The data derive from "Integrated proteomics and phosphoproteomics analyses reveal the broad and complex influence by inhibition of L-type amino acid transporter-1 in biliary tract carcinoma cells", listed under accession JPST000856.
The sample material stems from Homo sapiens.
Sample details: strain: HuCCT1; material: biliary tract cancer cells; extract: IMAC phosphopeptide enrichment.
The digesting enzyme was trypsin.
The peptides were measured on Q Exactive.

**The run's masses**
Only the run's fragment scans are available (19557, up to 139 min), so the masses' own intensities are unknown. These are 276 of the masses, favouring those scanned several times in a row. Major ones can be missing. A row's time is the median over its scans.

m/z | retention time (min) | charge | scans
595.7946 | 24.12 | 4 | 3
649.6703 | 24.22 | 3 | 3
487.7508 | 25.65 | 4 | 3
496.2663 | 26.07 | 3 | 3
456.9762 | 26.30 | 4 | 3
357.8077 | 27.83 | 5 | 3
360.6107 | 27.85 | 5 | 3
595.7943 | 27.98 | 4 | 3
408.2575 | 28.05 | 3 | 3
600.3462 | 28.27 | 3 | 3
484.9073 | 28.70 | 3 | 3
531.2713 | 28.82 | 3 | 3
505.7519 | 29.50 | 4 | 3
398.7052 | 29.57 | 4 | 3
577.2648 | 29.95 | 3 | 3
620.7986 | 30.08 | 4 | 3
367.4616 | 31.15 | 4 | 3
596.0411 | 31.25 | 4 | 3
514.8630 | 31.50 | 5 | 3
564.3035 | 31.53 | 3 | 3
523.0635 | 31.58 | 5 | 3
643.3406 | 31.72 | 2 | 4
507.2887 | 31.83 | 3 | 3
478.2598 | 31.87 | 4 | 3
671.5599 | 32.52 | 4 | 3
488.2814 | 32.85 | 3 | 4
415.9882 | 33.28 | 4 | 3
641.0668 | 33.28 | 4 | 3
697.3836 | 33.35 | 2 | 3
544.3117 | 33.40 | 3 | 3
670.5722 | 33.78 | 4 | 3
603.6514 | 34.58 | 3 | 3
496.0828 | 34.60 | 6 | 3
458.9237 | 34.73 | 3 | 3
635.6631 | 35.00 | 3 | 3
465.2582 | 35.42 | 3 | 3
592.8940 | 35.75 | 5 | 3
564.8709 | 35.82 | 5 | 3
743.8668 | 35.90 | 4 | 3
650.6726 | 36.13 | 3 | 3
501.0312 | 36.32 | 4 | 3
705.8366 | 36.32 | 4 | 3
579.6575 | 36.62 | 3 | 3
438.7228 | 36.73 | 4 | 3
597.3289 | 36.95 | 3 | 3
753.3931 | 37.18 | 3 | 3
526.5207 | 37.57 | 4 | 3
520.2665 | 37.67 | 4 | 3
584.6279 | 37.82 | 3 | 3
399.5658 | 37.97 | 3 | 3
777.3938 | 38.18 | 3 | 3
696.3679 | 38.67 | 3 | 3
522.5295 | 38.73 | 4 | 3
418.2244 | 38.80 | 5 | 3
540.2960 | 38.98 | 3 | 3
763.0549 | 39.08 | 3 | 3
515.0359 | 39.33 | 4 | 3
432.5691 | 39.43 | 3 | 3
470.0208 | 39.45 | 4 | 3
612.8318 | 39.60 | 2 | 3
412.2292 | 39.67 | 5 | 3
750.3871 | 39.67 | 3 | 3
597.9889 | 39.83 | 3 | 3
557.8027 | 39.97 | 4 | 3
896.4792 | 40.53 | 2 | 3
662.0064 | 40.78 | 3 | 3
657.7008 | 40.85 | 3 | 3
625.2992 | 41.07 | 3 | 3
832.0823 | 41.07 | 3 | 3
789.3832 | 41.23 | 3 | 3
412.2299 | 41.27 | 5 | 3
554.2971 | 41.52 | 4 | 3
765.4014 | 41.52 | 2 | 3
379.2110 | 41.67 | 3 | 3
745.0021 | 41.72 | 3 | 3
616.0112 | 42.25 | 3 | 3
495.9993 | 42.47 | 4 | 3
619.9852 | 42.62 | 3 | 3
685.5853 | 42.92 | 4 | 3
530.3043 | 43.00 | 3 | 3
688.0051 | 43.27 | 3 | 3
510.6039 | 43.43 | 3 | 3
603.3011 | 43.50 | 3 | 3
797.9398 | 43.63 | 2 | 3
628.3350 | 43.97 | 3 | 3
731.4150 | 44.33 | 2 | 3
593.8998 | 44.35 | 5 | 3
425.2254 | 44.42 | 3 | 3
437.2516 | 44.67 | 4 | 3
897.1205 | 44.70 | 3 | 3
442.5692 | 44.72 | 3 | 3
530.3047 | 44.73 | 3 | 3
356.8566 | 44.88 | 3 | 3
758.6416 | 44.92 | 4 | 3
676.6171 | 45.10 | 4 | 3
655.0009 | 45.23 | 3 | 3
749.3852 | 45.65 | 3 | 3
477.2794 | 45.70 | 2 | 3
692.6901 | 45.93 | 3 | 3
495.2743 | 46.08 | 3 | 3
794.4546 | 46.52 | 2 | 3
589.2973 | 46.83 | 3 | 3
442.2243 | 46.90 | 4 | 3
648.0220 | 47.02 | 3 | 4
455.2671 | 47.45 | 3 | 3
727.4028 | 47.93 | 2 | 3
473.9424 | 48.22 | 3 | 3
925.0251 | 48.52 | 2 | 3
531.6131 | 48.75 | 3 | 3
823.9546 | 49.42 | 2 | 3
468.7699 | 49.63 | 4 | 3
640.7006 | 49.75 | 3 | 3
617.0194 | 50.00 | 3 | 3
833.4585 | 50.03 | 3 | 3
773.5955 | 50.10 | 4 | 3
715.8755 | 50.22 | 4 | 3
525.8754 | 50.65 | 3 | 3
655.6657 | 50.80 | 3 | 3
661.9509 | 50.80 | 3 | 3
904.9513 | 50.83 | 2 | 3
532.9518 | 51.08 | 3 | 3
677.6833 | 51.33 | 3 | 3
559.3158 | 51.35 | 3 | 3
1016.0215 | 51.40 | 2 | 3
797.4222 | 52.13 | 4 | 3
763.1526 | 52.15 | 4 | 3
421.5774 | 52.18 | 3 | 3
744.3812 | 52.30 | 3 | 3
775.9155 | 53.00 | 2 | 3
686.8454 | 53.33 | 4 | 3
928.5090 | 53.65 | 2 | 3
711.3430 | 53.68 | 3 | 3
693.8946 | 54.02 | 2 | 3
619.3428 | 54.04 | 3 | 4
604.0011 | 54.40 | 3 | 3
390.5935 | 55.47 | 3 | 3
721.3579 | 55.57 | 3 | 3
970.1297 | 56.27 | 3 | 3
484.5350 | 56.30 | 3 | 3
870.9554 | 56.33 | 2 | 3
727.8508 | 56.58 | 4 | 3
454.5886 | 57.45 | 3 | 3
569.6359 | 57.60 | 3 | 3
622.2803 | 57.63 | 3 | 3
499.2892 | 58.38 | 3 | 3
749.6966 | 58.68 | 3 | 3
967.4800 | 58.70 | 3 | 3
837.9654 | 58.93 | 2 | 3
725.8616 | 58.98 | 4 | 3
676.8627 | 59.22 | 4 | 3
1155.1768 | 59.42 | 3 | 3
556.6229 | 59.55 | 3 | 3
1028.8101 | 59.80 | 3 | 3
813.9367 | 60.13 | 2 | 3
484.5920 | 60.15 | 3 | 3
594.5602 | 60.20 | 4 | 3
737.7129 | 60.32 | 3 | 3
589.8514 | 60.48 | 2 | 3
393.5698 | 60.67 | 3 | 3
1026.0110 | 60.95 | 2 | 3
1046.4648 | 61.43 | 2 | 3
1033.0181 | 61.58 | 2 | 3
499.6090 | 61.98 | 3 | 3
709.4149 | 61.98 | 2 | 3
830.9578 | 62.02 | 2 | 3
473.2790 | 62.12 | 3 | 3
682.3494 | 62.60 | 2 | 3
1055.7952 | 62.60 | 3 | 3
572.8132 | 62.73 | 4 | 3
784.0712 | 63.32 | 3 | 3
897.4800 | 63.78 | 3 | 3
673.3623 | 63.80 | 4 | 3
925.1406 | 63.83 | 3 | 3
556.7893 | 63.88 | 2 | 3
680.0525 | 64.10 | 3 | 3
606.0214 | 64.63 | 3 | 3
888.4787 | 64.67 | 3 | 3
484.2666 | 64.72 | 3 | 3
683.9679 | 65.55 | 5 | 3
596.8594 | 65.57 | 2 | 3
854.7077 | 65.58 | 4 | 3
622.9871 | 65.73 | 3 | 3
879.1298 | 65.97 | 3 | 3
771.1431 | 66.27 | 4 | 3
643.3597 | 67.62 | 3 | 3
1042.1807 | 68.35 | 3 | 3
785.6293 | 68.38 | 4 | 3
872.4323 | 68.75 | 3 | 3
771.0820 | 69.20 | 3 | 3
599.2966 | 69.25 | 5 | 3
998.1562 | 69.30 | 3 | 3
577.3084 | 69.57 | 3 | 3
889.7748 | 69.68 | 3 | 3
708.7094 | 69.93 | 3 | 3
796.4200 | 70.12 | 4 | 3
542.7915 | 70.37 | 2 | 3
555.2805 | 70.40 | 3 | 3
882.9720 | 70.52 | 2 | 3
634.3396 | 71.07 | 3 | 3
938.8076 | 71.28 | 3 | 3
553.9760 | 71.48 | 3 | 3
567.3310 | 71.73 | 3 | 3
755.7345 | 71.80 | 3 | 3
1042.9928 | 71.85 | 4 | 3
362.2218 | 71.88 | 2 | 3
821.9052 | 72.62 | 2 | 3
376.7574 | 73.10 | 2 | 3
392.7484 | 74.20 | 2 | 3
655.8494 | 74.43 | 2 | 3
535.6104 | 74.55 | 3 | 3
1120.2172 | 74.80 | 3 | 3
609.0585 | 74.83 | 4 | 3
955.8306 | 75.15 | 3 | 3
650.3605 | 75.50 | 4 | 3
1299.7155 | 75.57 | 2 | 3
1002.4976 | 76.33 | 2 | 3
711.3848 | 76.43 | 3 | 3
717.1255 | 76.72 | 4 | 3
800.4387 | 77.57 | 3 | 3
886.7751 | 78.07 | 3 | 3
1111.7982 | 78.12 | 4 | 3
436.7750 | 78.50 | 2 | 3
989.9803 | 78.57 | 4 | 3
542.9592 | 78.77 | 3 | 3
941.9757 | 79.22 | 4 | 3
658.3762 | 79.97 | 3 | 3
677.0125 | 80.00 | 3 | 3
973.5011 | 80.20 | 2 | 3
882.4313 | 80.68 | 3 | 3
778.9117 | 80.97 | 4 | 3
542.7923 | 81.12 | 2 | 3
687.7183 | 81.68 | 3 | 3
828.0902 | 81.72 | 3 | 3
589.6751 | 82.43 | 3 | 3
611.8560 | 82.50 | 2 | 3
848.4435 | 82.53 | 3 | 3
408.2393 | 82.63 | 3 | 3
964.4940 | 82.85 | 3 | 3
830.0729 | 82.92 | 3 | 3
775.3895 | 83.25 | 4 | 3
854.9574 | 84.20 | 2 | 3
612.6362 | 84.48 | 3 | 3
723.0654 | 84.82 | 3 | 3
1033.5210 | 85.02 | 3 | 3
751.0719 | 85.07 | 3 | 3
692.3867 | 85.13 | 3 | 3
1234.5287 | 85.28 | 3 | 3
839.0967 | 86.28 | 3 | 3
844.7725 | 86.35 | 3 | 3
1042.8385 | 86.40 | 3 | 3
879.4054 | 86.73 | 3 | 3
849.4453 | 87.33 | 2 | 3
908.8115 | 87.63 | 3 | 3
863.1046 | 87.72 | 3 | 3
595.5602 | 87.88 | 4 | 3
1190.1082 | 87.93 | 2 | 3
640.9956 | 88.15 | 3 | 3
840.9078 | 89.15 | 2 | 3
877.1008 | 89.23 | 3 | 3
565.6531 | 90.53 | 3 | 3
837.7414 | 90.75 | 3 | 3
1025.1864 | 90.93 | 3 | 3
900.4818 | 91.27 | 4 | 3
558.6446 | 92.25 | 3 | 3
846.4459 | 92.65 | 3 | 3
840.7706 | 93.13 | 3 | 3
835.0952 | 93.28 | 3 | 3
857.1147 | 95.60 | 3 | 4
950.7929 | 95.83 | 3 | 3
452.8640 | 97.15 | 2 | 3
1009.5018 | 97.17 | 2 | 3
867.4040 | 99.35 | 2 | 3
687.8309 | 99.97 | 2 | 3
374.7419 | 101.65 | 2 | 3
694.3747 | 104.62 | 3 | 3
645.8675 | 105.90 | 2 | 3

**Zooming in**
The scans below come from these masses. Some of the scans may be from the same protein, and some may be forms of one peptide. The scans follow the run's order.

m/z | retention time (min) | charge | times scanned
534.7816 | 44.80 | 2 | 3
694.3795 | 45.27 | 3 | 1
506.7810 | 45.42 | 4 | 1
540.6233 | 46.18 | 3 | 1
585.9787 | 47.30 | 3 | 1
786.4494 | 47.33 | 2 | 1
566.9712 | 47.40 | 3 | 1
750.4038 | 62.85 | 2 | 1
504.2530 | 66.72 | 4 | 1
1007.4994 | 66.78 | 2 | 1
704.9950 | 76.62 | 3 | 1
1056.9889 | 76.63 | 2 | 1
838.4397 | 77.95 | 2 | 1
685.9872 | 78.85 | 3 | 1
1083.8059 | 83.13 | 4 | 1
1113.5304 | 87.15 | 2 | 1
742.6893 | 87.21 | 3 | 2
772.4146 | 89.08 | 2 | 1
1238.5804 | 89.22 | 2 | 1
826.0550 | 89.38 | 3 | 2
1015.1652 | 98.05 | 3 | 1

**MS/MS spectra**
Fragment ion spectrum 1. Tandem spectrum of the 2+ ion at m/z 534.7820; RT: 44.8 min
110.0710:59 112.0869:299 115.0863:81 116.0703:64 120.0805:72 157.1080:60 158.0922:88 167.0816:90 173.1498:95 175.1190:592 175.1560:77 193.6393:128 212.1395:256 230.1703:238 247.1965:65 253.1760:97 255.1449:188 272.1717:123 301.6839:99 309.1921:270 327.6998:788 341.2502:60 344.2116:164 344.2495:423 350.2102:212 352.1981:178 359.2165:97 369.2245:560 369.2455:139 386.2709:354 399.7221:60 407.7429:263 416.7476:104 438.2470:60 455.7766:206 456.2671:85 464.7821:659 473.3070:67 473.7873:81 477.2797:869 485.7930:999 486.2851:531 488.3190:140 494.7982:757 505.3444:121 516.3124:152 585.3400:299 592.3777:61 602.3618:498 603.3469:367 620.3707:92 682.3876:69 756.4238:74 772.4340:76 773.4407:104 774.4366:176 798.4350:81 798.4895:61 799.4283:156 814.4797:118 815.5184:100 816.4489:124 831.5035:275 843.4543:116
Ions assigned: -
Leading candidate: none found

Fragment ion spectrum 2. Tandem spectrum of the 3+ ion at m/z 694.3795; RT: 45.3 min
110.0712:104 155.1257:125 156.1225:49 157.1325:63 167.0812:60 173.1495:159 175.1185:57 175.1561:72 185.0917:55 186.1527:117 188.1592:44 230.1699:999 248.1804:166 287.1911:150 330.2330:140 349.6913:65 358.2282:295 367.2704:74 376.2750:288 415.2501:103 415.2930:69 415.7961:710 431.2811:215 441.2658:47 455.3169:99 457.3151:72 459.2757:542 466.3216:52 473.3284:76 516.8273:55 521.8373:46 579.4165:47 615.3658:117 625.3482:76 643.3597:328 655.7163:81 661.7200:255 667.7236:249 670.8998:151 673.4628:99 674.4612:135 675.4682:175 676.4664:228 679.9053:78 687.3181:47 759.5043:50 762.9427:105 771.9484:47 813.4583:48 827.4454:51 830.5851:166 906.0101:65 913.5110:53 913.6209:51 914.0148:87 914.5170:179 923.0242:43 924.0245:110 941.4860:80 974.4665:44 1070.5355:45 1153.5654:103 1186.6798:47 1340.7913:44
Ions assigned: int(PS-H2O) (167.0812); int(PS) (185.0917); whole tag (230.1699); b1+ (287.1911); a2+ (330.2330); b2+ (358.2282); y2++ (367.2704); y1+ (376.2750); y3++ (415.7961); a3+ (431.2811); b3-H2O+ (441.2658); int(PK[TMT6plex]) (455.3169); y4-H3PO4++ (457.3151); b3+ (459.2757); y5-H3PO4++ (521.8373); a5+ (615.3658); b5-H2O+ (625.3482); b5+ (643.3597); precursor-H3PO4+++ (661.7200); y8-H3PO4++ (670.8998); y10-H3PO4++ (762.9427); y11-H3PO4++ (813.4583); b7+ (827.4454); y3+ (830.5851); y4-H3PO4+ (913.6209); b8+ (941.4860); b9+ (1070.5355); b10-H3PO4+ (1153.5654); y8-H3PO4+ (1340.7913)
Leading candidate: [TMT6plex]-GATPSPSNET[Phospho]PK[TMT6plex]K[TMT6plex], probability 0.99

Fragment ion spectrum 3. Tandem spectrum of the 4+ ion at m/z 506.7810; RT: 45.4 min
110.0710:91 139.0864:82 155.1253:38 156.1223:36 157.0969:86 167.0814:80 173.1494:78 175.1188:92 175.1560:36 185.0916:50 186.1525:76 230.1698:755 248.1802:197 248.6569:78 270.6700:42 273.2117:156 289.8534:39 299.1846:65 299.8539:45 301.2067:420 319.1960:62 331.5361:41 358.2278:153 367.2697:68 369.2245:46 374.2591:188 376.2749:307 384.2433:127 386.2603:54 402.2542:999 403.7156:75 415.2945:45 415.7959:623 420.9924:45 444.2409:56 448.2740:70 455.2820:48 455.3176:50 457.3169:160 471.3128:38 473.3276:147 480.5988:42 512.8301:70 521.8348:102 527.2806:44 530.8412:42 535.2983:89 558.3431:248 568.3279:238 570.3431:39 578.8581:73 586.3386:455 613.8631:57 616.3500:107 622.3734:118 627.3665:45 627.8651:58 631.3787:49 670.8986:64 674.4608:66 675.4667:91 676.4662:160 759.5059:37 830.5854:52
Relative to scan 2, the neutral mass is about 57.02 Da lighter. Shared peaks include scan 2's y1+, y2++, y3+ and y3++. Shifted by that mass: that scan's b2+ to 301.2067 (b1+ here), b3+ to 402.2542 (b2+ here), b5+ to 586.3386 (b4+ here).
Ions assigned: int(PS-CO) (157.0969); int(PS-H2O) (167.0814); int(PS) (185.0916); whole tag (230.1698); a1+ (273.2117); b1+ (301.2067); y2++ (367.2697); a2+ (374.2591); y1+ (376.2749); b2-H2O+ (384.2433); b2+ (402.2542); y3++ (415.7959); int(PK[TMT6plex]) (455.3176); y4-H3PO4++ (457.3169); a3+ (471.3128); y5-H3PO4++ (521.8348); a4+ (558.3431); b4-H2O+ (568.3279); y6-H3PO4++ (578.8581); b4+ (586.3386); y7-H3PO4++ (622.3734); y8-H3PO4++ (670.8986); y3+ (830.5854)
Leading candidate: [TMT6plex]-ATPSPSNET[Phospho]PK[TMT6plex]K[TMT6plex], probability 0.98

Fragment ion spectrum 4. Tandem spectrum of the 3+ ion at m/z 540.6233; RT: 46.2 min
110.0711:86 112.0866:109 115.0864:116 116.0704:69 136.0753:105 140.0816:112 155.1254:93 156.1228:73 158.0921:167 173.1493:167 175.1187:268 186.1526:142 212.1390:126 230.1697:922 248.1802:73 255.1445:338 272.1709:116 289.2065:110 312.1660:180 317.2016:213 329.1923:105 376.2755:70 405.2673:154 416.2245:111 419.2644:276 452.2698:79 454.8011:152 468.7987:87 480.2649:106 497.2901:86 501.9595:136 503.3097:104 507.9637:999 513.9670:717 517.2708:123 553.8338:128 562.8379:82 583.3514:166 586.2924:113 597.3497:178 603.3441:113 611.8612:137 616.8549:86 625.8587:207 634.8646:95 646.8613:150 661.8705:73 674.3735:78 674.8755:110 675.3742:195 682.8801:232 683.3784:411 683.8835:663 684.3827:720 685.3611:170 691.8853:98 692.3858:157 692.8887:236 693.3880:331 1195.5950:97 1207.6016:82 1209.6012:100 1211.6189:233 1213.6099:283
Ions assigned: imm. R-NH3 (112.0866); imm. Y (136.0753); y1-NH3+ (158.0921); y1+ (175.1187); whole tag (230.1697); y2-NH3+ (255.1445); y2+ (272.1709); a1+ (289.2065); y3-NH3+ (312.1660); b1+ (317.2016); y3+ (329.1923); y4+ (416.2245); b3++ (419.2644); a2+ (452.2698); b4++ (468.7987); b2+ (480.2649); b5-H3PO4++ (503.3097); precursor-H3PO4+++ (507.9637); y5+ (517.2708); b6-H3PO4++ (553.8338); y6-H3PO4+ (586.2924); b7-H3PO4++ (597.3497); y9-H3PO4++ (603.3441); b8-H3PO4++ (625.8587); y7-H3PO4+ (685.3611)
Leading candidate: [TMT6plex]-SYK[TMT6plex]VS[Phospho]TSGPR, probability 0.99

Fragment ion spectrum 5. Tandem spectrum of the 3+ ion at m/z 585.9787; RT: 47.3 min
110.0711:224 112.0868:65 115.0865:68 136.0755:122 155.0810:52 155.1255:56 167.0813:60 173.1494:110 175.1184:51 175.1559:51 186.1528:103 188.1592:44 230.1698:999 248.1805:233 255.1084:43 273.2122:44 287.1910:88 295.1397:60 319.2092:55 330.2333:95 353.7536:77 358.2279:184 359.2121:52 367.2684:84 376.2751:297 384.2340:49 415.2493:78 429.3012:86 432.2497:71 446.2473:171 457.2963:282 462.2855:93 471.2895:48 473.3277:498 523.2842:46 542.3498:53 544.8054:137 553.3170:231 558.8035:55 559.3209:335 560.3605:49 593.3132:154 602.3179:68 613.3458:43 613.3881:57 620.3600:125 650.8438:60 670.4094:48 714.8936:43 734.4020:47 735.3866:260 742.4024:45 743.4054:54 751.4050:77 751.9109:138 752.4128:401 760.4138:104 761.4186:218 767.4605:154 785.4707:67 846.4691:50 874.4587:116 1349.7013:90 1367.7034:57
Ions assigned: imm. R-NH3 (112.0868); imm. Y (136.0755); int(PG) (155.0810); whole tag (230.1698); b1+ (287.1910); a2+ (330.2333); b2+ (358.2279); y1+ (376.2751); y6-H3PO4++ (384.2340); a3+ (429.3012); b6++ (446.2473); b3+ (457.2963); y7-H3PO4++ (462.2855); y2+ (473.3277); b8++ (523.2842); y3-H3PO4+ (542.3498); precursor-H3PO4+++ (553.3170); b9++ (558.8035); b10-H3PO4++ (593.3132); y4-H3PO4+ (613.3881); b4+ (620.3600); y5-H3PO4+ (670.4094); b5+ (735.3866); y6-H3PO4+ (767.4605); b6-NH3+ (874.4587)
Leading candidate: [TMT6plex]-GAVYDRPGAS[Phospho]PK[TMT6plex], probability 0.99

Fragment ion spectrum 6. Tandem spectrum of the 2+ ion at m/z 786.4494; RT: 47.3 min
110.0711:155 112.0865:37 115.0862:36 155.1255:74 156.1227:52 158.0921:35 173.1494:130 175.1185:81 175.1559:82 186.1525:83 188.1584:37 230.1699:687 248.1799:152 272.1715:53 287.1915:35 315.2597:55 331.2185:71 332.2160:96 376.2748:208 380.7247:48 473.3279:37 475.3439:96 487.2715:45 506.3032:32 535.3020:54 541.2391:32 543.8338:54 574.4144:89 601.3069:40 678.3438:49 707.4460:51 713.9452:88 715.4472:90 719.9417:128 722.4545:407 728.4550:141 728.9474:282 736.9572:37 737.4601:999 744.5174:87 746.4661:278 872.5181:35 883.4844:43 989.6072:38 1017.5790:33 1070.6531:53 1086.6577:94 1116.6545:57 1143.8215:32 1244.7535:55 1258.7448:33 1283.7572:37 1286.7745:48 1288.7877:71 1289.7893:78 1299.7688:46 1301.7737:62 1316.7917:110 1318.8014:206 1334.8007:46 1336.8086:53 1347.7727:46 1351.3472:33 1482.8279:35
Ions assigned: imm. R-NH3 (112.0865); whole tag (230.1699); b1+ (331.2185); y1+ (376.2748); y2+ (475.3439); b3-H3PO4+ (487.2715); y3+ (574.4144); precursor-H3PO4++ (737.4601); y5+ (744.5174)
Leading candidate: [TMT6plex]-TS[Phospho]SSRAVVVK[TMT6plex], probability 0.45 / [TMT6plex]-TSS[Phospho]SRAVVVK[TMT6plex], probability 0.35 / [TMT6plex]-TSSS[Phospho]RAVVVK[TMT6plex], probability 0.15
Same sequence; the site is what is uncertain.

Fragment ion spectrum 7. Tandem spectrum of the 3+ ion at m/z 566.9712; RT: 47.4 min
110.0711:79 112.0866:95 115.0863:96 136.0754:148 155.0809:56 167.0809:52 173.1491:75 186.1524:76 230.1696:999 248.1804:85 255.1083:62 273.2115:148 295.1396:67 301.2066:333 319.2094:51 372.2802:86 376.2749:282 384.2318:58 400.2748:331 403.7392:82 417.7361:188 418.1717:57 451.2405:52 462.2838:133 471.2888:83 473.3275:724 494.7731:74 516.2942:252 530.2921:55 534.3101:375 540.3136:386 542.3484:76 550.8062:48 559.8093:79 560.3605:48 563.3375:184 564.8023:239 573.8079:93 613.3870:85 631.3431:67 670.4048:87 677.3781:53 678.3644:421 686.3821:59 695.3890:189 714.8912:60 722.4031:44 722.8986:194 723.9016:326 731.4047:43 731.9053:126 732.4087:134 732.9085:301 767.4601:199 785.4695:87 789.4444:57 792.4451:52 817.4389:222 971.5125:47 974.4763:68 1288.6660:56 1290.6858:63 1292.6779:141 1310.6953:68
Compared with scan 5, this peptide measures about 57.02 Da lighter. The peaks in common include that scan's y1+ and y2+. Moved by the same mass, divided by the ion's charge: scan 5's b2+ to 301.2066 (b1+ here), b3+ to 400.2748 (b2+ here), b4+ to 563.3375 (b3+ here), b5+ to 678.3644 (b4+ here), b6++ to 417.7361 (b5++ here).
Ions assigned: imm. R-NH3 (112.0866); imm. Y (136.0754); int(PG) (155.0809); whole tag (230.1696); a1+ (273.2115); b1+ (301.2066); a2+ (372.2802); y1+ (376.2749); y6-H3PO4++ (384.2318); b2+ (400.2748); b5++ (417.7361); y7-H3PO4++ (462.2838); y2+ (473.3275); b7++ (494.7731); b8++ (530.2921); precursor-H3PO4+++ (534.3101); y3-H3PO4+ (542.3484); b3+ (563.3375); b9-H3PO4++ (564.8023); y4-H3PO4+ (613.3870); y5-H3PO4+ (670.4048); b4+ (678.3644); y6-H3PO4+ (767.4601); b5-NH3+ (817.4389); b7-NH3+ (971.5125)
Leading candidate: [TMT6plex]-AVYDRPGAS[Phospho]PK[TMT6plex], probability 0.99

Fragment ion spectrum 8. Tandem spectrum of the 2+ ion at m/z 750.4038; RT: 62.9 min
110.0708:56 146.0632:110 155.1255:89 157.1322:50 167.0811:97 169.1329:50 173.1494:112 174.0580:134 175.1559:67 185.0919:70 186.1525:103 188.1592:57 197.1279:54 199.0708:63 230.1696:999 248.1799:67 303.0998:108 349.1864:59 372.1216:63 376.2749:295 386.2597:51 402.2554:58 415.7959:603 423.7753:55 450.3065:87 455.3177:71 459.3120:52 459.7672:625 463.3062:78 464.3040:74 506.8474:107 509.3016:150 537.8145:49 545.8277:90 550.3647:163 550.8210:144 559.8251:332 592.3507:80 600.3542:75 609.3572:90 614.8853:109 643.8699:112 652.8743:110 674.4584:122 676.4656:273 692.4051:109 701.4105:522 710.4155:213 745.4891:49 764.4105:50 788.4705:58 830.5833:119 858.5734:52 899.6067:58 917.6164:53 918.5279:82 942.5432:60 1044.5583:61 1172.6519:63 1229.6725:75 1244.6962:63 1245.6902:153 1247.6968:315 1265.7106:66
Ions assigned: -
Leading candidate: not identified

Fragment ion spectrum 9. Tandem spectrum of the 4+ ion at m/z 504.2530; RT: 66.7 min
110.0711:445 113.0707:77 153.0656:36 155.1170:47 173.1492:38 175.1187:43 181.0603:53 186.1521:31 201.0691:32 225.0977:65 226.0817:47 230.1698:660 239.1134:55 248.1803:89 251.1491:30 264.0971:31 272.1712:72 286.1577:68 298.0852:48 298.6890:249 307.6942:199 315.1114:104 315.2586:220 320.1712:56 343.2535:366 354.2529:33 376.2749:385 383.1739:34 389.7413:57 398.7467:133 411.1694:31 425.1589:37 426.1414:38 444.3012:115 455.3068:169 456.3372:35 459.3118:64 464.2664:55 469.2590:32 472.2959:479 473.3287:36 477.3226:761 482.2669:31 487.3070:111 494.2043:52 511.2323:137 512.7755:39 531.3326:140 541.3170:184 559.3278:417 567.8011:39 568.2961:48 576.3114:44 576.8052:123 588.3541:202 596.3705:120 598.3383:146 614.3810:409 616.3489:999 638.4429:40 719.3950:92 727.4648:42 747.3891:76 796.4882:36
Ions assigned: imm. H (110.0711); whole tag (230.1698); int(HT) (239.1134); int(IH) (251.1491); y3-H2O++ (298.6890); y3++ (307.6942); a1+ (315.2586); b1+ (343.2535); y1+ (376.2749); y5-H3PO4++ (398.7467); a2+ (444.3012); y2-H2O+ (459.3118); y6-H3PO4++ (464.2664); b2+ (472.2959); y2+ (477.3226); a3+ (531.3326); b3-H2O+ (541.3170); b3+ (559.3278); a4+ (588.3541); y3-H2O+ (596.3705); b4-H2O+ (598.3383); y3+ (614.3810); b4+ (616.3489); a5+ (719.3950); y4+ (727.4648); b5+ (747.3891); y5-H3PO4+ (796.4882)
Leading candidate: [TMT6plex]-LESGMQNMS[Phospho]IHTK[TMT6plex], probability 0.99

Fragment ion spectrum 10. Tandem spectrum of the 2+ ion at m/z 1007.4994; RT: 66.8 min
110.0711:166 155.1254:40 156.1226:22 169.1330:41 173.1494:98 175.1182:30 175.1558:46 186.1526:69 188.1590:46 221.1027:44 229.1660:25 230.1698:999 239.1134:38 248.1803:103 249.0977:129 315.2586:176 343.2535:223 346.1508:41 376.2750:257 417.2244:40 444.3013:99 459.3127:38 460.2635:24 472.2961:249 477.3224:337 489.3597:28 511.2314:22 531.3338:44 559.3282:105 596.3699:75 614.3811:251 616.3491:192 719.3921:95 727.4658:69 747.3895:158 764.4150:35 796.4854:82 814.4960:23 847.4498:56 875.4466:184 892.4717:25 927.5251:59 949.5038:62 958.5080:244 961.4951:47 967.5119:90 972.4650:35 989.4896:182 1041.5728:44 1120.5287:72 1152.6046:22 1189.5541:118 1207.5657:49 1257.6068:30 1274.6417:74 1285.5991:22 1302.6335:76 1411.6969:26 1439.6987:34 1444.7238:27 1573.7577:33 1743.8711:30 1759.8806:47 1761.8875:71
Same neutral mass as scan 9, in a different charge state and at about the same time. Shared peaks include scan 9's b2+, b3+, b4+, b5+, y1+, y2+, y3+ and y4+.
Ions assigned: imm. H (110.0711); int(HT-H2O) (221.1027); whole tag (230.1698); int(HT) (239.1134); a1+ (315.2586); b1+ (343.2535); y1+ (376.2750); a2+ (444.3013); y2-H2O+ (459.3127); b2+ (472.2961); y2+ (477.3224); a3+ (531.3338); b3+ (559.3282); y3-H2O+ (596.3699); y3+ (614.3811); b4+ (616.3491); a5+ (719.3921); y4+ (727.4658); b5+ (747.3895); y5-H3PO4+ (796.4854); a6+ (847.4498); b6+ (875.4466); y6-H3PO4+ (927.5251); precursor-H3PO4++ (958.5080); a7+ (961.4951); b7-NH3+ (972.4650); b7+ (989.4896); y7-H3PO4+ (1041.5728); b8+ (1120.5287); b9-H3PO4+ (1189.5541); b10-H3PO4+ (1302.6335); b11-H3PO4+ (1439.6987); y11-H3PO4+ (1444.7238); y12-H3PO4+ (1573.7577)
Leading candidate: [TMT6plex]-LESGMQNMS[Phospho]IHTK[TMT6plex], probability 0.99

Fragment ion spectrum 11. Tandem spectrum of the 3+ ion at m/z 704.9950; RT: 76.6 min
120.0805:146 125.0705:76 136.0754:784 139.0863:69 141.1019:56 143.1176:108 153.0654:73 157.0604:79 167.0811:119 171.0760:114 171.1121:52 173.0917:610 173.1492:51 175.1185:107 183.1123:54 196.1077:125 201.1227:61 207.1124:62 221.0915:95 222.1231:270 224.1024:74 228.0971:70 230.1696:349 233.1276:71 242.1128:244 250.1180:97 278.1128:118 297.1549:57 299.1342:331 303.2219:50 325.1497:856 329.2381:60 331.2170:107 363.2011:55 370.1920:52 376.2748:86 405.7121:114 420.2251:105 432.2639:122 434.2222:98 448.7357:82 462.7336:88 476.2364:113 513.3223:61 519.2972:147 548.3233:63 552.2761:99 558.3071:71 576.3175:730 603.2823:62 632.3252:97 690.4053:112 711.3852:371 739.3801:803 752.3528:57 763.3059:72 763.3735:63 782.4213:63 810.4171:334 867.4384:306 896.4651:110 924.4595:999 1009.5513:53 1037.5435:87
Ions assigned: imm. Y (136.0754); int(GL-CO) (143.1176); int(GL) (171.1121); y2+ (173.0917); int(LS-H2O) (183.1123); int(LS) (201.1227); int(GY) (221.0915); whole tag (230.1696); y3-H3PO4+ (242.1128); int(YGG) (278.1128); a1+ (303.2219); b1+ (331.2170); b2+ (432.2639); b3+ (519.2972); a4+ (548.3233); b4-H2O+ (558.3071); b4+ (576.3175); a5+ (711.3852); b5+ (739.3801); a6+ (782.4213); b6+ (810.4171); b7+ (867.4384); a8+ (896.4651); b8+ (924.4595); a9+ (1009.5513); b9+ (1037.5435)
Leading candidate: [TMT6plex]-TTSGYAGGLSSAYGGLTS[Phospho]PG, probability 0.65 / [TMT6plex]-TTSGYAGGLS[Phospho]SAYGGLTSPG, probability 0.15 / [TMT6plex]-TTSGYAGGLSS[Phospho]AYGGLTSPG, probability 0.10
Same sequence; the site is what is uncertain.

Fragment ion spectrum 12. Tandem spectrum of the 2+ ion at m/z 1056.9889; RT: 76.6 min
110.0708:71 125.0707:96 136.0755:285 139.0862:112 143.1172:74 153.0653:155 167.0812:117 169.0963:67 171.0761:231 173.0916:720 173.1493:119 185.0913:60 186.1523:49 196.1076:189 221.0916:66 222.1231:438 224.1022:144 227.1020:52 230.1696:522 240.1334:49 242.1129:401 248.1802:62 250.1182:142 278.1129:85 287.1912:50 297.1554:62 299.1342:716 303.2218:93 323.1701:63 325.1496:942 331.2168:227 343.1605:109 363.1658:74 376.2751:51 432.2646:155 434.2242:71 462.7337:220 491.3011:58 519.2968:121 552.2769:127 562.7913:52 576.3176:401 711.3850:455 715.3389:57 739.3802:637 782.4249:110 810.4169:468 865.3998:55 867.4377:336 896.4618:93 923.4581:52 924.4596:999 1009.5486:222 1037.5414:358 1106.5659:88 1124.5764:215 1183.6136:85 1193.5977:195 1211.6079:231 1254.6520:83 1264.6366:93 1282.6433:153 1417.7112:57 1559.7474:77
Ions assigned: imm. Y (136.0755); y2+ (173.0916); int(GY) (221.0916); whole tag (230.1696); y3-H3PO4+ (242.1129); int(YGG) (278.1129); a1+ (303.2218); b1+ (331.2168); y4-H3PO4+ (343.1605); b2+ (432.2646); a3+ (491.3011); b3+ (519.2968); b4+ (576.3176); a5+ (711.3850); b5+ (739.3802); a6+ (782.4249); b6+ (810.4169); b7+ (867.4377); a8+ (896.4618); b8+ (924.4596); a9+ (1009.5486); b9+ (1037.5414); b10-H2O+ (1106.5659); b10+ (1124.5764); a11+ (1183.6136); b11-H2O+ (1193.5977); b11+ (1211.6079); a12+ (1254.6520); b12-H2O+ (1264.6366); b12+ (1282.6433); b15+ (1559.7474)
Leading candidate: [TMT6plex]-TTSGYAGGLSSAYGGLTS[Phospho]PG, probability 0.98

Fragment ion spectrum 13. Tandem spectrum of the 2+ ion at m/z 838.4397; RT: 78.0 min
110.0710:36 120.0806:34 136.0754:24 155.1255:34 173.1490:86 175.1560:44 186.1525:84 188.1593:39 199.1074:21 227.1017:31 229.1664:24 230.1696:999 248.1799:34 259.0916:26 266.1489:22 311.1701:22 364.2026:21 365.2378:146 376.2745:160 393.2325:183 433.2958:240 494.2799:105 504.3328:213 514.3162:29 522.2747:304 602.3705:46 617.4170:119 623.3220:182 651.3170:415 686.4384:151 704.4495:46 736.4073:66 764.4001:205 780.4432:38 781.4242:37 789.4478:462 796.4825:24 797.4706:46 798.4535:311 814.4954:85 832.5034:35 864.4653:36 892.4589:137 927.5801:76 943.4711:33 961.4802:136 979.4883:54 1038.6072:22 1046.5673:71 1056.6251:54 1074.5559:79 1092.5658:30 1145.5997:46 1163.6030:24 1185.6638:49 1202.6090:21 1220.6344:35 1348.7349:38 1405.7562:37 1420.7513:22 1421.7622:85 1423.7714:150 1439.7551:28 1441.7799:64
Ions assigned: imm. Y (136.0754); whole tag (230.1696); int(EE) (259.0916); a1+ (365.2378); y1+ (376.2745); b1+ (393.2325); y2+ (433.2958); a2+ (494.2799); y3+ (504.3328); b2+ (522.2747); y4+ (617.4170); a3+ (623.3220); b3+ (651.3170); y5-H3PO4+ (686.4384); a4+ (736.4073); b4+ (764.4001); precursor-H3PO4++ (789.4478); y6-H3PO4+ (814.4954); a5+ (864.4653); b5+ (892.4589); y7-H3PO4+ (927.5801); b6-H3PO4+ (961.4802); y8-H3PO4+ (1056.6251); b7-H3PO4+ (1074.5559); b8-H3PO4+ (1145.5997); y9-H3PO4+ (1185.6638)
Leading candidate: [TMT6plex]-YEELQS[Phospho]LAGK[TMT6plex], probability 0.99

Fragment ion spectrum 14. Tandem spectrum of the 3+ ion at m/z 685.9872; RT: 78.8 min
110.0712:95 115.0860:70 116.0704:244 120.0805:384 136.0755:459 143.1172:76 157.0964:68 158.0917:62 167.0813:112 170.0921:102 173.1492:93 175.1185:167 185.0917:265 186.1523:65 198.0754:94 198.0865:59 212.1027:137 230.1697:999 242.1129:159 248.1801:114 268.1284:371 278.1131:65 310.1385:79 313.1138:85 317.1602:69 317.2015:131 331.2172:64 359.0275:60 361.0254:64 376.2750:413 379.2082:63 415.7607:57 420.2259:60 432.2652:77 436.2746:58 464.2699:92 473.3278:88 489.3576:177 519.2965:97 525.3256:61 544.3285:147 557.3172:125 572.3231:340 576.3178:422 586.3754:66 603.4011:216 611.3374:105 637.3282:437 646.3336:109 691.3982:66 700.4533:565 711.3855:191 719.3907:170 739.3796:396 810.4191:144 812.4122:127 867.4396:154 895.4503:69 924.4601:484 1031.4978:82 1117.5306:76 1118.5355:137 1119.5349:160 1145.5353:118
Ions assigned: y1+ (116.0704); imm. Y (136.0755); y2-H2O+ (185.0917); whole tag (230.1697); int(YGG) (278.1131); b1+ (331.2172); b2+ (432.2652); b3+ (519.2965); b4+ (576.3178); a5+ (711.3855); b5+ (739.3796); b6+ (810.4191); b7+ (867.4396); b8+ (924.4601)
Leading candidate: [TMT6plex]-TTSGYAGGLS[Phospho]SAYGGLTSP, probability 0.40 / [TMT6plex]-TTSGYAGGLSSAYGGLTS[Phospho]P, probability 0.30 / [TMT6plex]-TTSGYAGGLSS[Phospho]AYGGLTSP, probability 0.15 / [TMT6plex]-TTSGYAGGLSSAY[Phospho]GGLTSP, probability 0.10
Same sequence; the site is what is uncertain.

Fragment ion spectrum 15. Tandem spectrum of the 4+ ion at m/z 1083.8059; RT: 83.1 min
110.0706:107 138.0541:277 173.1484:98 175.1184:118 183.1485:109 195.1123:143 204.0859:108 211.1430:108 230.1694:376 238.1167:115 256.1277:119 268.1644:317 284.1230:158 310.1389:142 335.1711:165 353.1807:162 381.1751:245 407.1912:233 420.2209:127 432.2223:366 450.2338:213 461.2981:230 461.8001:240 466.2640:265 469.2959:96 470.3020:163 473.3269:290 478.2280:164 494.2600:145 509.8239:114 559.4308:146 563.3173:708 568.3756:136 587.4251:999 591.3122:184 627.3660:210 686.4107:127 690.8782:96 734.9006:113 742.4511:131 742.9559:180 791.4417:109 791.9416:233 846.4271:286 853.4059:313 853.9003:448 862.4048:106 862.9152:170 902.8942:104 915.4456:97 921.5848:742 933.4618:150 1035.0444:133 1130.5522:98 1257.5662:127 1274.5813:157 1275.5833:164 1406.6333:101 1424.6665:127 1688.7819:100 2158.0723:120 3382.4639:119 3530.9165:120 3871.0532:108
Ions assigned: -
Leading candidate: none found

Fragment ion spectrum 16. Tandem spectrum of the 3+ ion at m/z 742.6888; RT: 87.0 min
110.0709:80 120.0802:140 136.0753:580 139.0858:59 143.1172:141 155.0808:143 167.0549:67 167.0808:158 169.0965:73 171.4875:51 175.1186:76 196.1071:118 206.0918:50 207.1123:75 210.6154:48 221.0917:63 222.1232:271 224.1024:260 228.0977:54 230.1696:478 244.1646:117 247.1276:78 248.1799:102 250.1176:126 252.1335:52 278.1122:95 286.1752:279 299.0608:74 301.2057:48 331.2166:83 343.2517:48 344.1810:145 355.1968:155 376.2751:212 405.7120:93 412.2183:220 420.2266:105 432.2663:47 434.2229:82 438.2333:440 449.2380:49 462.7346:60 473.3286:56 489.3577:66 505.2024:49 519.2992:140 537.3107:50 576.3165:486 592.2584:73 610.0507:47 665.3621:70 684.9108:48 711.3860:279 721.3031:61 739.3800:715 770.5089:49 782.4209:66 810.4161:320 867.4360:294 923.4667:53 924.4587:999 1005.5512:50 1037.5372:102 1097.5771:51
Compared with scan 12, this peptide measures about 113.08 Da heavier. Recurring here: scan 12's b2+, b3+, b4+, b5+, b6+, b7+, b8+ and b9+. Shifted by that mass: scan 12's y2+ to 286.1752 (y3+ here).
Ions assigned: imm. Y (136.0753); int(PG) (155.0808); int(GY) (221.0917); whole tag (230.1696); int(YGG) (278.1122); y3+ (286.1752); b1+ (331.2166); y4-H3PO4+ (355.1968); b2+ (432.2663); b3+ (519.2992); b4+ (576.3165); a5+ (711.3860); b5+ (739.3800); a6+ (782.4209); b6+ (810.4161); b7+ (867.4360); b8+ (924.4587); b9+ (1037.5372)
Leading candidate: [TMT6plex]-TTSGYAGGLSSAYGGLTS[Phospho]PGL, probability 0.80 / [TMT6plex]-TTSGYAGGLS[Phospho]SAYGGLTSPGL, probability 0.05 / [TMT6plex]-TTSGYAGGLSS[Phospho]AYGGLTSPGL, probability 0.05
Same sequence; the site is what is uncertain.

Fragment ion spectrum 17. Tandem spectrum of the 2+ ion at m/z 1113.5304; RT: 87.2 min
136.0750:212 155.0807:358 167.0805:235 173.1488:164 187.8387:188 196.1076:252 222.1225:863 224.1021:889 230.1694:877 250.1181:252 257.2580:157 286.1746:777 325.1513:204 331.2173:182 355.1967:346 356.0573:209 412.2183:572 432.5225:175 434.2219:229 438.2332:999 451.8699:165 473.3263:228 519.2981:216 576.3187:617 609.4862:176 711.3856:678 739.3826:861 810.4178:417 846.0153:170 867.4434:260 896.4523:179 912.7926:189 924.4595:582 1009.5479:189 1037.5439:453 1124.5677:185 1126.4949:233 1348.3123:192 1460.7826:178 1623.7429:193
Relative to scan 12, the neutral mass is about 113.08 Da heavier. The peaks in common include scan 12's b3+, b4+, b5+, b6+, b7+, b8+, b9+ and b10+. Moved by the same mass: scan 12's y2+ to 286.1746 (y3+ here).
Ions assigned: imm. Y (136.0750); whole tag (230.1694); y3+ (286.1746); b1+ (331.2173); y4-H3PO4+ (355.1967); b3+ (519.2981); b4+ (576.3187); a5+ (711.3856); b5+ (739.3826); b6+ (810.4178); b7+ (867.4434); b8+ (924.4595); a9+ (1009.5479); b9+ (1037.5439); b10+ (1124.5677)
Leading candidate: [TMT6plex]-TTSGYAGGLSSAYGGLTS[Phospho]PGL, probability 0.90

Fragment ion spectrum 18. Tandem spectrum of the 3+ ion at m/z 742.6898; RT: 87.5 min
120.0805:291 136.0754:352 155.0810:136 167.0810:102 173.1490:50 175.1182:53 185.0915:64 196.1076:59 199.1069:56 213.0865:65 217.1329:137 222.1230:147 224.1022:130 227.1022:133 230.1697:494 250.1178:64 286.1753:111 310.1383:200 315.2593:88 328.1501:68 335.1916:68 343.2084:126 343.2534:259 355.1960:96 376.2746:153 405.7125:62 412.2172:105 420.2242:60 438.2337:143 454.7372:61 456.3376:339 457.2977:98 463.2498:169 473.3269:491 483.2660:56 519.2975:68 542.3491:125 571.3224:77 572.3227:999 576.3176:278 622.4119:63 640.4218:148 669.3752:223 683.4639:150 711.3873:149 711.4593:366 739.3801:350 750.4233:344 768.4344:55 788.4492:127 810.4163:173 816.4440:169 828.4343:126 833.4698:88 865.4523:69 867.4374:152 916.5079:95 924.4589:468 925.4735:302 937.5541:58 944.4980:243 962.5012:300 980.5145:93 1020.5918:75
Same neutral mass as scan 17, in a different charge state and at about the same time. Recurring here: scan 17's b3+, b4+, b5+, b6+, b7+, b8+ and y3+.
Ions assigned: imm. Y (136.0754); whole tag (230.1697); y3+ (286.1753); y4-H3PO4+ (355.1960); b3+ (519.2975); b4+ (576.3176); a5+ (711.3873); b5+ (739.3801); b6+ (810.4163); b7+ (867.4374); b8+ (924.4589)
Leading candidate: [TMT6plex]-TTSGYAGGLSSAYGGLTS[Phospho]PGL, probability 0.50 / [TMT6plex]-TTSGYAGGLS[Phospho]SAYGGLTSPGL, probability 0.15 / [TMT6plex]-TTSGYAGGLSSAY[Phospho]GGLTSPGL, probability 0.10 / [TMT6plex]-TTSGYAGGLSS[Phospho]AYGGLTSPGL, probability 0.10
Same sequence; the site is what is uncertain.

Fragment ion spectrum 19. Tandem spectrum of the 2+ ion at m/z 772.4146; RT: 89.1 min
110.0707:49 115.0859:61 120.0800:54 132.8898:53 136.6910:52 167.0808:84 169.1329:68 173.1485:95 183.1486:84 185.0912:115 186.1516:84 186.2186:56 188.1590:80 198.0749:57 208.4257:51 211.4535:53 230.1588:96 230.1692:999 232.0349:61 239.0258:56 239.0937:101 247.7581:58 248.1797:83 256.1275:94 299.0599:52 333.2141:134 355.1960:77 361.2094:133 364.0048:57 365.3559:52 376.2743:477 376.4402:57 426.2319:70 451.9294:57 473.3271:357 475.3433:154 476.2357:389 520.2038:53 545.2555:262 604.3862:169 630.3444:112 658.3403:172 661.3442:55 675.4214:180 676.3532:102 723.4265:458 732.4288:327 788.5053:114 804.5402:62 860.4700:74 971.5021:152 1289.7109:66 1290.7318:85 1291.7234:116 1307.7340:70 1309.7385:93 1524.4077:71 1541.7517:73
Ions assigned: whole tag (230.1692); a1+ (333.2141); b1+ (361.2094); y1+ (376.2743); y2+ (475.3433); b2+ (476.2357); b3-H3PO4+ (545.2555); y3+ (604.3862); b4-H3PO4+ (658.3403); y4+ (675.4214); precursor-H3PO4++ (723.4265); y5+ (788.5053); b7-H3PO4+ (971.5021)
Leading candidate: [TMT6plex]-MDS[Phospho]IIAEVK[TMT6plex], probability 0.99

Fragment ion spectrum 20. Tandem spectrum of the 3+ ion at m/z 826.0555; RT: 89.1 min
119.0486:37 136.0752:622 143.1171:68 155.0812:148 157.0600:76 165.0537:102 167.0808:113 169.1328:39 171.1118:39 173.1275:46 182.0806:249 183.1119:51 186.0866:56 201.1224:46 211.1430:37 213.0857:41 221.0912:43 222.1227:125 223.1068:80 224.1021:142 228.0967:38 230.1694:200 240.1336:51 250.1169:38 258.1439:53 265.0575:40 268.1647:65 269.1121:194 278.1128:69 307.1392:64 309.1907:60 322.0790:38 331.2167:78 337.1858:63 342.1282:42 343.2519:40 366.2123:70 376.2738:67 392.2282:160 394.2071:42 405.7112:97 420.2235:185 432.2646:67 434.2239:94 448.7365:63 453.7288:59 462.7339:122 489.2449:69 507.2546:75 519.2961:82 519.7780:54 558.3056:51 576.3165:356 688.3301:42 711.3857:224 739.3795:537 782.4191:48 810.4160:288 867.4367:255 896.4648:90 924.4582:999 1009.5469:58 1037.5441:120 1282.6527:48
Compared with scan 17, this peptide measures about 250.10 Da heavier. Recurring here: that scan's b1+, b3+, b4+, b5+, b6+, b7+, b8+ and b9+.
Ions assigned: imm. Y (136.0752); int(GL-CO) (143.1171); int(PG) (155.0812); int(GL) (171.1118); int(LS-CO) (173.1275); y1+ (182.0806); int(LS-H2O) (183.1119); int(AGG) (186.0866); int(LS) (201.1224); int(GY) (221.0912); whole tag (230.1694); int(GLS-H2O) (240.1336); int(GLS) (258.1439); int(S[Phospho]P) (265.0575); int(PGL) (268.1647); y2+ (269.1121); int(YGG) (278.1128); int(S[Phospho]PG) (322.0790); b1+ (331.2167); b2+ (432.2646); b3+ (519.2961); b4-H2O+ (558.3056); b4+ (576.3165); a5+ (711.3857); b5+ (739.3795); a6+ (782.4191); b6+ (810.4160); b7+ (867.4367); a8+ (896.4648); b8+ (924.4582); a9+ (1009.5469); b9+ (1037.5441); b12+ (1282.6527)
Leading candidate: [TMT6plex]-TTSGYAGGLSSAYGGLTS[Phospho]PGLSY, probability 0.75 / [TMT6plex]-TTSGYAGGLSSAYGGLT[Phospho]SPGLSY, probability 0.15 / [TMT6plex]-TTSGYAGGLSSAY[Phospho]GGLTSPGLSY, probability 0.05
Same sequence; the site is what is uncertain.

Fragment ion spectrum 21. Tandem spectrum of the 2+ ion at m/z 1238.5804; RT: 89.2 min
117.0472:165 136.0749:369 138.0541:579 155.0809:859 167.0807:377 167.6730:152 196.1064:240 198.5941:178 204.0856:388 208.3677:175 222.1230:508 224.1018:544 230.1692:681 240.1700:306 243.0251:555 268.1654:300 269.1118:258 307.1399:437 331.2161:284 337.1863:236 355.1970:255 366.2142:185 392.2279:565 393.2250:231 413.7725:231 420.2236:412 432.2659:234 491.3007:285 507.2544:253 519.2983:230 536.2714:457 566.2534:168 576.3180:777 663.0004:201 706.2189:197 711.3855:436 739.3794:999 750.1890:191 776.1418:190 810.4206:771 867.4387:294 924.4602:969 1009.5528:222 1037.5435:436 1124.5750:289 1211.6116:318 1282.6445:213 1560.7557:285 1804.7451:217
Relative to scan 17, this peptide measures about 250.10 Da heavier. Shared peaks include scan 17's b3+, b4+, b5+, b6+, b7+, b8+, b9+ and b10+. Moved by the same mass: scan 17's y3+ to 536.2714 (y5+ here).
Ions assigned: imm. Y (136.0749); whole tag (230.1692); int(PGL) (268.1654); y2+ (269.1118); b1+ (331.2161); int(PGLS) (355.1970); b2+ (432.2659); a3+ (491.3007); b3+ (519.2983); y5+ (536.2714); b4+ (576.3180); a5+ (711.3855); b5+ (739.3794); b6+ (810.4206); b7+ (867.4387); b8+ (924.4602); a9+ (1009.5528); b9+ (1037.5435); b10+ (1124.5750); b11+ (1211.6116); b12+ (1282.6445)
Leading candidate: [TMT6plex]-TTSGYAGGLSSAYGGLTS[Phospho]PGLSY, probability 0.75 / [TMT6plex]-TTSGYAGGLSSAYGGLT[Phospho]SPGLSY, probability 0.15 / [TMT6plex]-TTSGYAGGLSSAY[Phospho]GGLTSPGLSY, probability 0.10
Same sequence; the site is what is uncertain.

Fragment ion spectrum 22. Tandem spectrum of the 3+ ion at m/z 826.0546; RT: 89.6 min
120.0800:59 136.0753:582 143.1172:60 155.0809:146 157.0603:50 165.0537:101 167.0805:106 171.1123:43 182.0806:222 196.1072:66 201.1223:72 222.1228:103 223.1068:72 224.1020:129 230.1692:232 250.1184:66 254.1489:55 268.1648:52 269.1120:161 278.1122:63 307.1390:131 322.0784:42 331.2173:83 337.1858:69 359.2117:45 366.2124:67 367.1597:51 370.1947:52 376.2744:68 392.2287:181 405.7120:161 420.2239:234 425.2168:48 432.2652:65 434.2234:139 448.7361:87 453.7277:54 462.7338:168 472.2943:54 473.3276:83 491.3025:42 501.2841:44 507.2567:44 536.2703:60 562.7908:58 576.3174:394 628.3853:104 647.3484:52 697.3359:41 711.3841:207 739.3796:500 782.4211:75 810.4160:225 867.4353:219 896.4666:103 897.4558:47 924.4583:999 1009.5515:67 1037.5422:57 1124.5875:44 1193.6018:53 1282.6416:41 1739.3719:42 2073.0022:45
Against scan 17, the neutral mass is about 250.10 Da heavier. Recurring here: scan 17's b1+, b4+, b5+, b6+, b7+, b8+ and b9+. Shifted by that mass: that scan's y3+ to 536.2703 (y5+ here).
Ions assigned: imm. Y (136.0753); int(GL-CO) (143.1172); int(PG) (155.0809); int(GL) (171.1123); y1+ (182.0806); int(LS) (201.1223); whole tag (230.1692); int(PGL) (268.1648); y2+ (269.1120); int(YGG) (278.1122); int(S[Phospho]PG) (322.0784); b1+ (331.2173); b2+ (432.2652); a3+ (491.3025); b3-H2O+ (501.2841); y5+ (536.2703); b4+ (576.3174); a5+ (711.3841); b5+ (739.3796); a6+ (782.4211); b6+ (810.4160); b7+ (867.4353); a8+ (896.4666); b8+ (924.4583); a9+ (1009.5515); b9+ (1037.5422); b11-H2O+ (1193.6018); b12+ (1282.6416)
Leading candidate: [TMT6plex]-TTSGYAGGLSSAYGGLTS[Phospho]PGLSY, probability 0.70 / [TMT6plex]-TTSGYAGGLSSAY[Phospho]GGLTSPGLSY, probability 0.15 / [TMT6plex]-TTSGYAGGLSSAYGGLT[Phospho]SPGLSY, probability 0.10
Same sequence; the site is what is uncertain.

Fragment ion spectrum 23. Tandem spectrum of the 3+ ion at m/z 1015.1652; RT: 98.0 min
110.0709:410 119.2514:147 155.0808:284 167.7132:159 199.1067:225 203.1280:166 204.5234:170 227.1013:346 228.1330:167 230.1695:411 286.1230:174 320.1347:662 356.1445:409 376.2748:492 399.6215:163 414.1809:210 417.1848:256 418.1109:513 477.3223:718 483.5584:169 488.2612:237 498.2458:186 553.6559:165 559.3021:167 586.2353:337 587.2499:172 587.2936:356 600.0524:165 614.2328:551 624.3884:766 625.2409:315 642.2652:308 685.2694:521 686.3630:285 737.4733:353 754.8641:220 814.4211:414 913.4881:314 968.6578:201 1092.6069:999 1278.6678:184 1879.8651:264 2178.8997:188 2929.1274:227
Ions assigned: imm. H (110.0709); int(PG) (155.0808); int(PE-CO) (199.1067); int(PE) (227.1013); int(VQ) (228.1330); whole tag (230.1695); int(PGM) (286.1230); b3-H3PO4+ (320.1347); int(PEE) (356.1445); y1+ (376.2748); int(PGMQ) (414.1809); b4-H3PO4+ (417.1848); b3+ (418.1109); y2+ (477.3223); a5+ (586.2353); b6-H3PO4+ (587.2936); b5+ (614.2328); y3+ (624.3884); int(PGMQNN) (642.2652); b6+ (685.2694); b7-H3PO4+ (686.3630); y4+ (737.4733); b8-H3PO4+ (814.4211); b9-H3PO4+ (913.4881); y7+ (1092.6069); y9+ (1278.6678)
Leading candidate: [Acetyl]-AHS[Phospho]PVAVQVPGMQNNIADPEELFTK[TMT6plex], probability 0.99

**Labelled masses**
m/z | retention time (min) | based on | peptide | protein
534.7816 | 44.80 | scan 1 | unknown | -
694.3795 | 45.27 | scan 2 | [TMT6plex]-GATPSPSNET[Phospho]PK[TMT6plex]K[TMT6plex] | MARCKS
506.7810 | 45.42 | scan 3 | [TMT6plex]-ATPSPSNET[Phospho]PK[TMT6plex]K[TMT6plex] | MARCKS
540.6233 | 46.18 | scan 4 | [TMT6plex]-SYK[TMT6plex]VS[Phospho]TSGPR | KRT8 (or a close relative)
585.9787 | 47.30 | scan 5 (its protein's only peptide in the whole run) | [TMT6plex]-GAVYDRPGAS[Phospho]PK[TMT6plex] | NUP160 (rests on one peptide)
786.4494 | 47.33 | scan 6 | [TMT6plex]-TS[Phospho]SSRAVVVK[TMT6plex] (site uncertain) | KRT8 (or a close relative)
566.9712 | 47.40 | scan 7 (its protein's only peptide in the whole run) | [TMT6plex]-AVYDRPGAS[Phospho]PK[TMT6plex] | NUP160 (rests on one peptide)
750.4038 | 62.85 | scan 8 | unknown | -
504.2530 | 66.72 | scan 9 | [TMT6plex]-LESGMQNMS[Phospho]IHTK[TMT6plex] | KRT8 (or a close relative)
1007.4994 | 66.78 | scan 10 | [TMT6plex]-LESGMQNMS[Phospho]IHTK[TMT6plex] | KRT8 (or a close relative)
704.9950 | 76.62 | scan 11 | [TMT6plex]-TTSGYAGGLSSAYGGLTS[Phospho]PG (site uncertain) | KRT8 (or a close relative)
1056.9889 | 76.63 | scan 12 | [TMT6plex]-TTSGYAGGLSSAYGGLTS[Phospho]PG | KRT8 (or a close relative)
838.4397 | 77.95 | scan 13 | [TMT6plex]-YEELQS[Phospho]LAGK[TMT6plex] | KRT8 (or a close relative)
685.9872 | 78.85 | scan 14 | [TMT6plex]-TTSGYAGGLS[Phospho]SAYGGLTSP (site uncertain) | KRT8 (or a close relative)
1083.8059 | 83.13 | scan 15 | unknown | -
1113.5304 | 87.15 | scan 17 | [TMT6plex]-TTSGYAGGLSSAYGGLTS[Phospho]PGL | KRT8 (or a close relative)
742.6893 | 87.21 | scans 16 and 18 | [TMT6plex]-TTSGYAGGLSSAYGGLTS[Phospho]PGL (site uncertain) | KRT8 (or a close relative)
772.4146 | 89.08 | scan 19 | [TMT6plex]-MDS[Phospho]IIAEVK[TMT6plex] | KRT8 (or a close relative)
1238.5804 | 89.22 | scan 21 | [TMT6plex]-TTSGYAGGLSSAYGGLTS[Phospho]PGLSY (site uncertain) | KRT8 (or a close relative)
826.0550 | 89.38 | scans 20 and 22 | [TMT6plex]-TTSGYAGGLSSAYGGLTS[Phospho]PGLSY (site uncertain) | KRT8 (or a close relative)
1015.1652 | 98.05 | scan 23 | [Acetyl]-AHS[Phospho]PVAVQVPGMQNNIADPEELFTK[TMT6plex] | STK26

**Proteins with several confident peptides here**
- Scans 2 and 3: 2 peptides of Myristoylated alanine-rich C-kinase substrate (MARCKS, P29966). These scans cover residues 141-153 of its 332 residues.
- Scans 4, 6, 9, 10, 11, 12, 13, 14, 16, 17, 18, 19, 20, 21 and 22: 9 peptides of Keratin, type II cytoskeletal 8 (KRT8, P05787). These scans cover residues 9-18, 256-264, 286-295, 402-437 and 455-464 of its 483 residues.
- Scans 5 and 7: 2 peptides of Nuclear pore complex protein Nup160 (NUP160, Q12769). These scans cover residues 1148-1159 of its 1436 residues.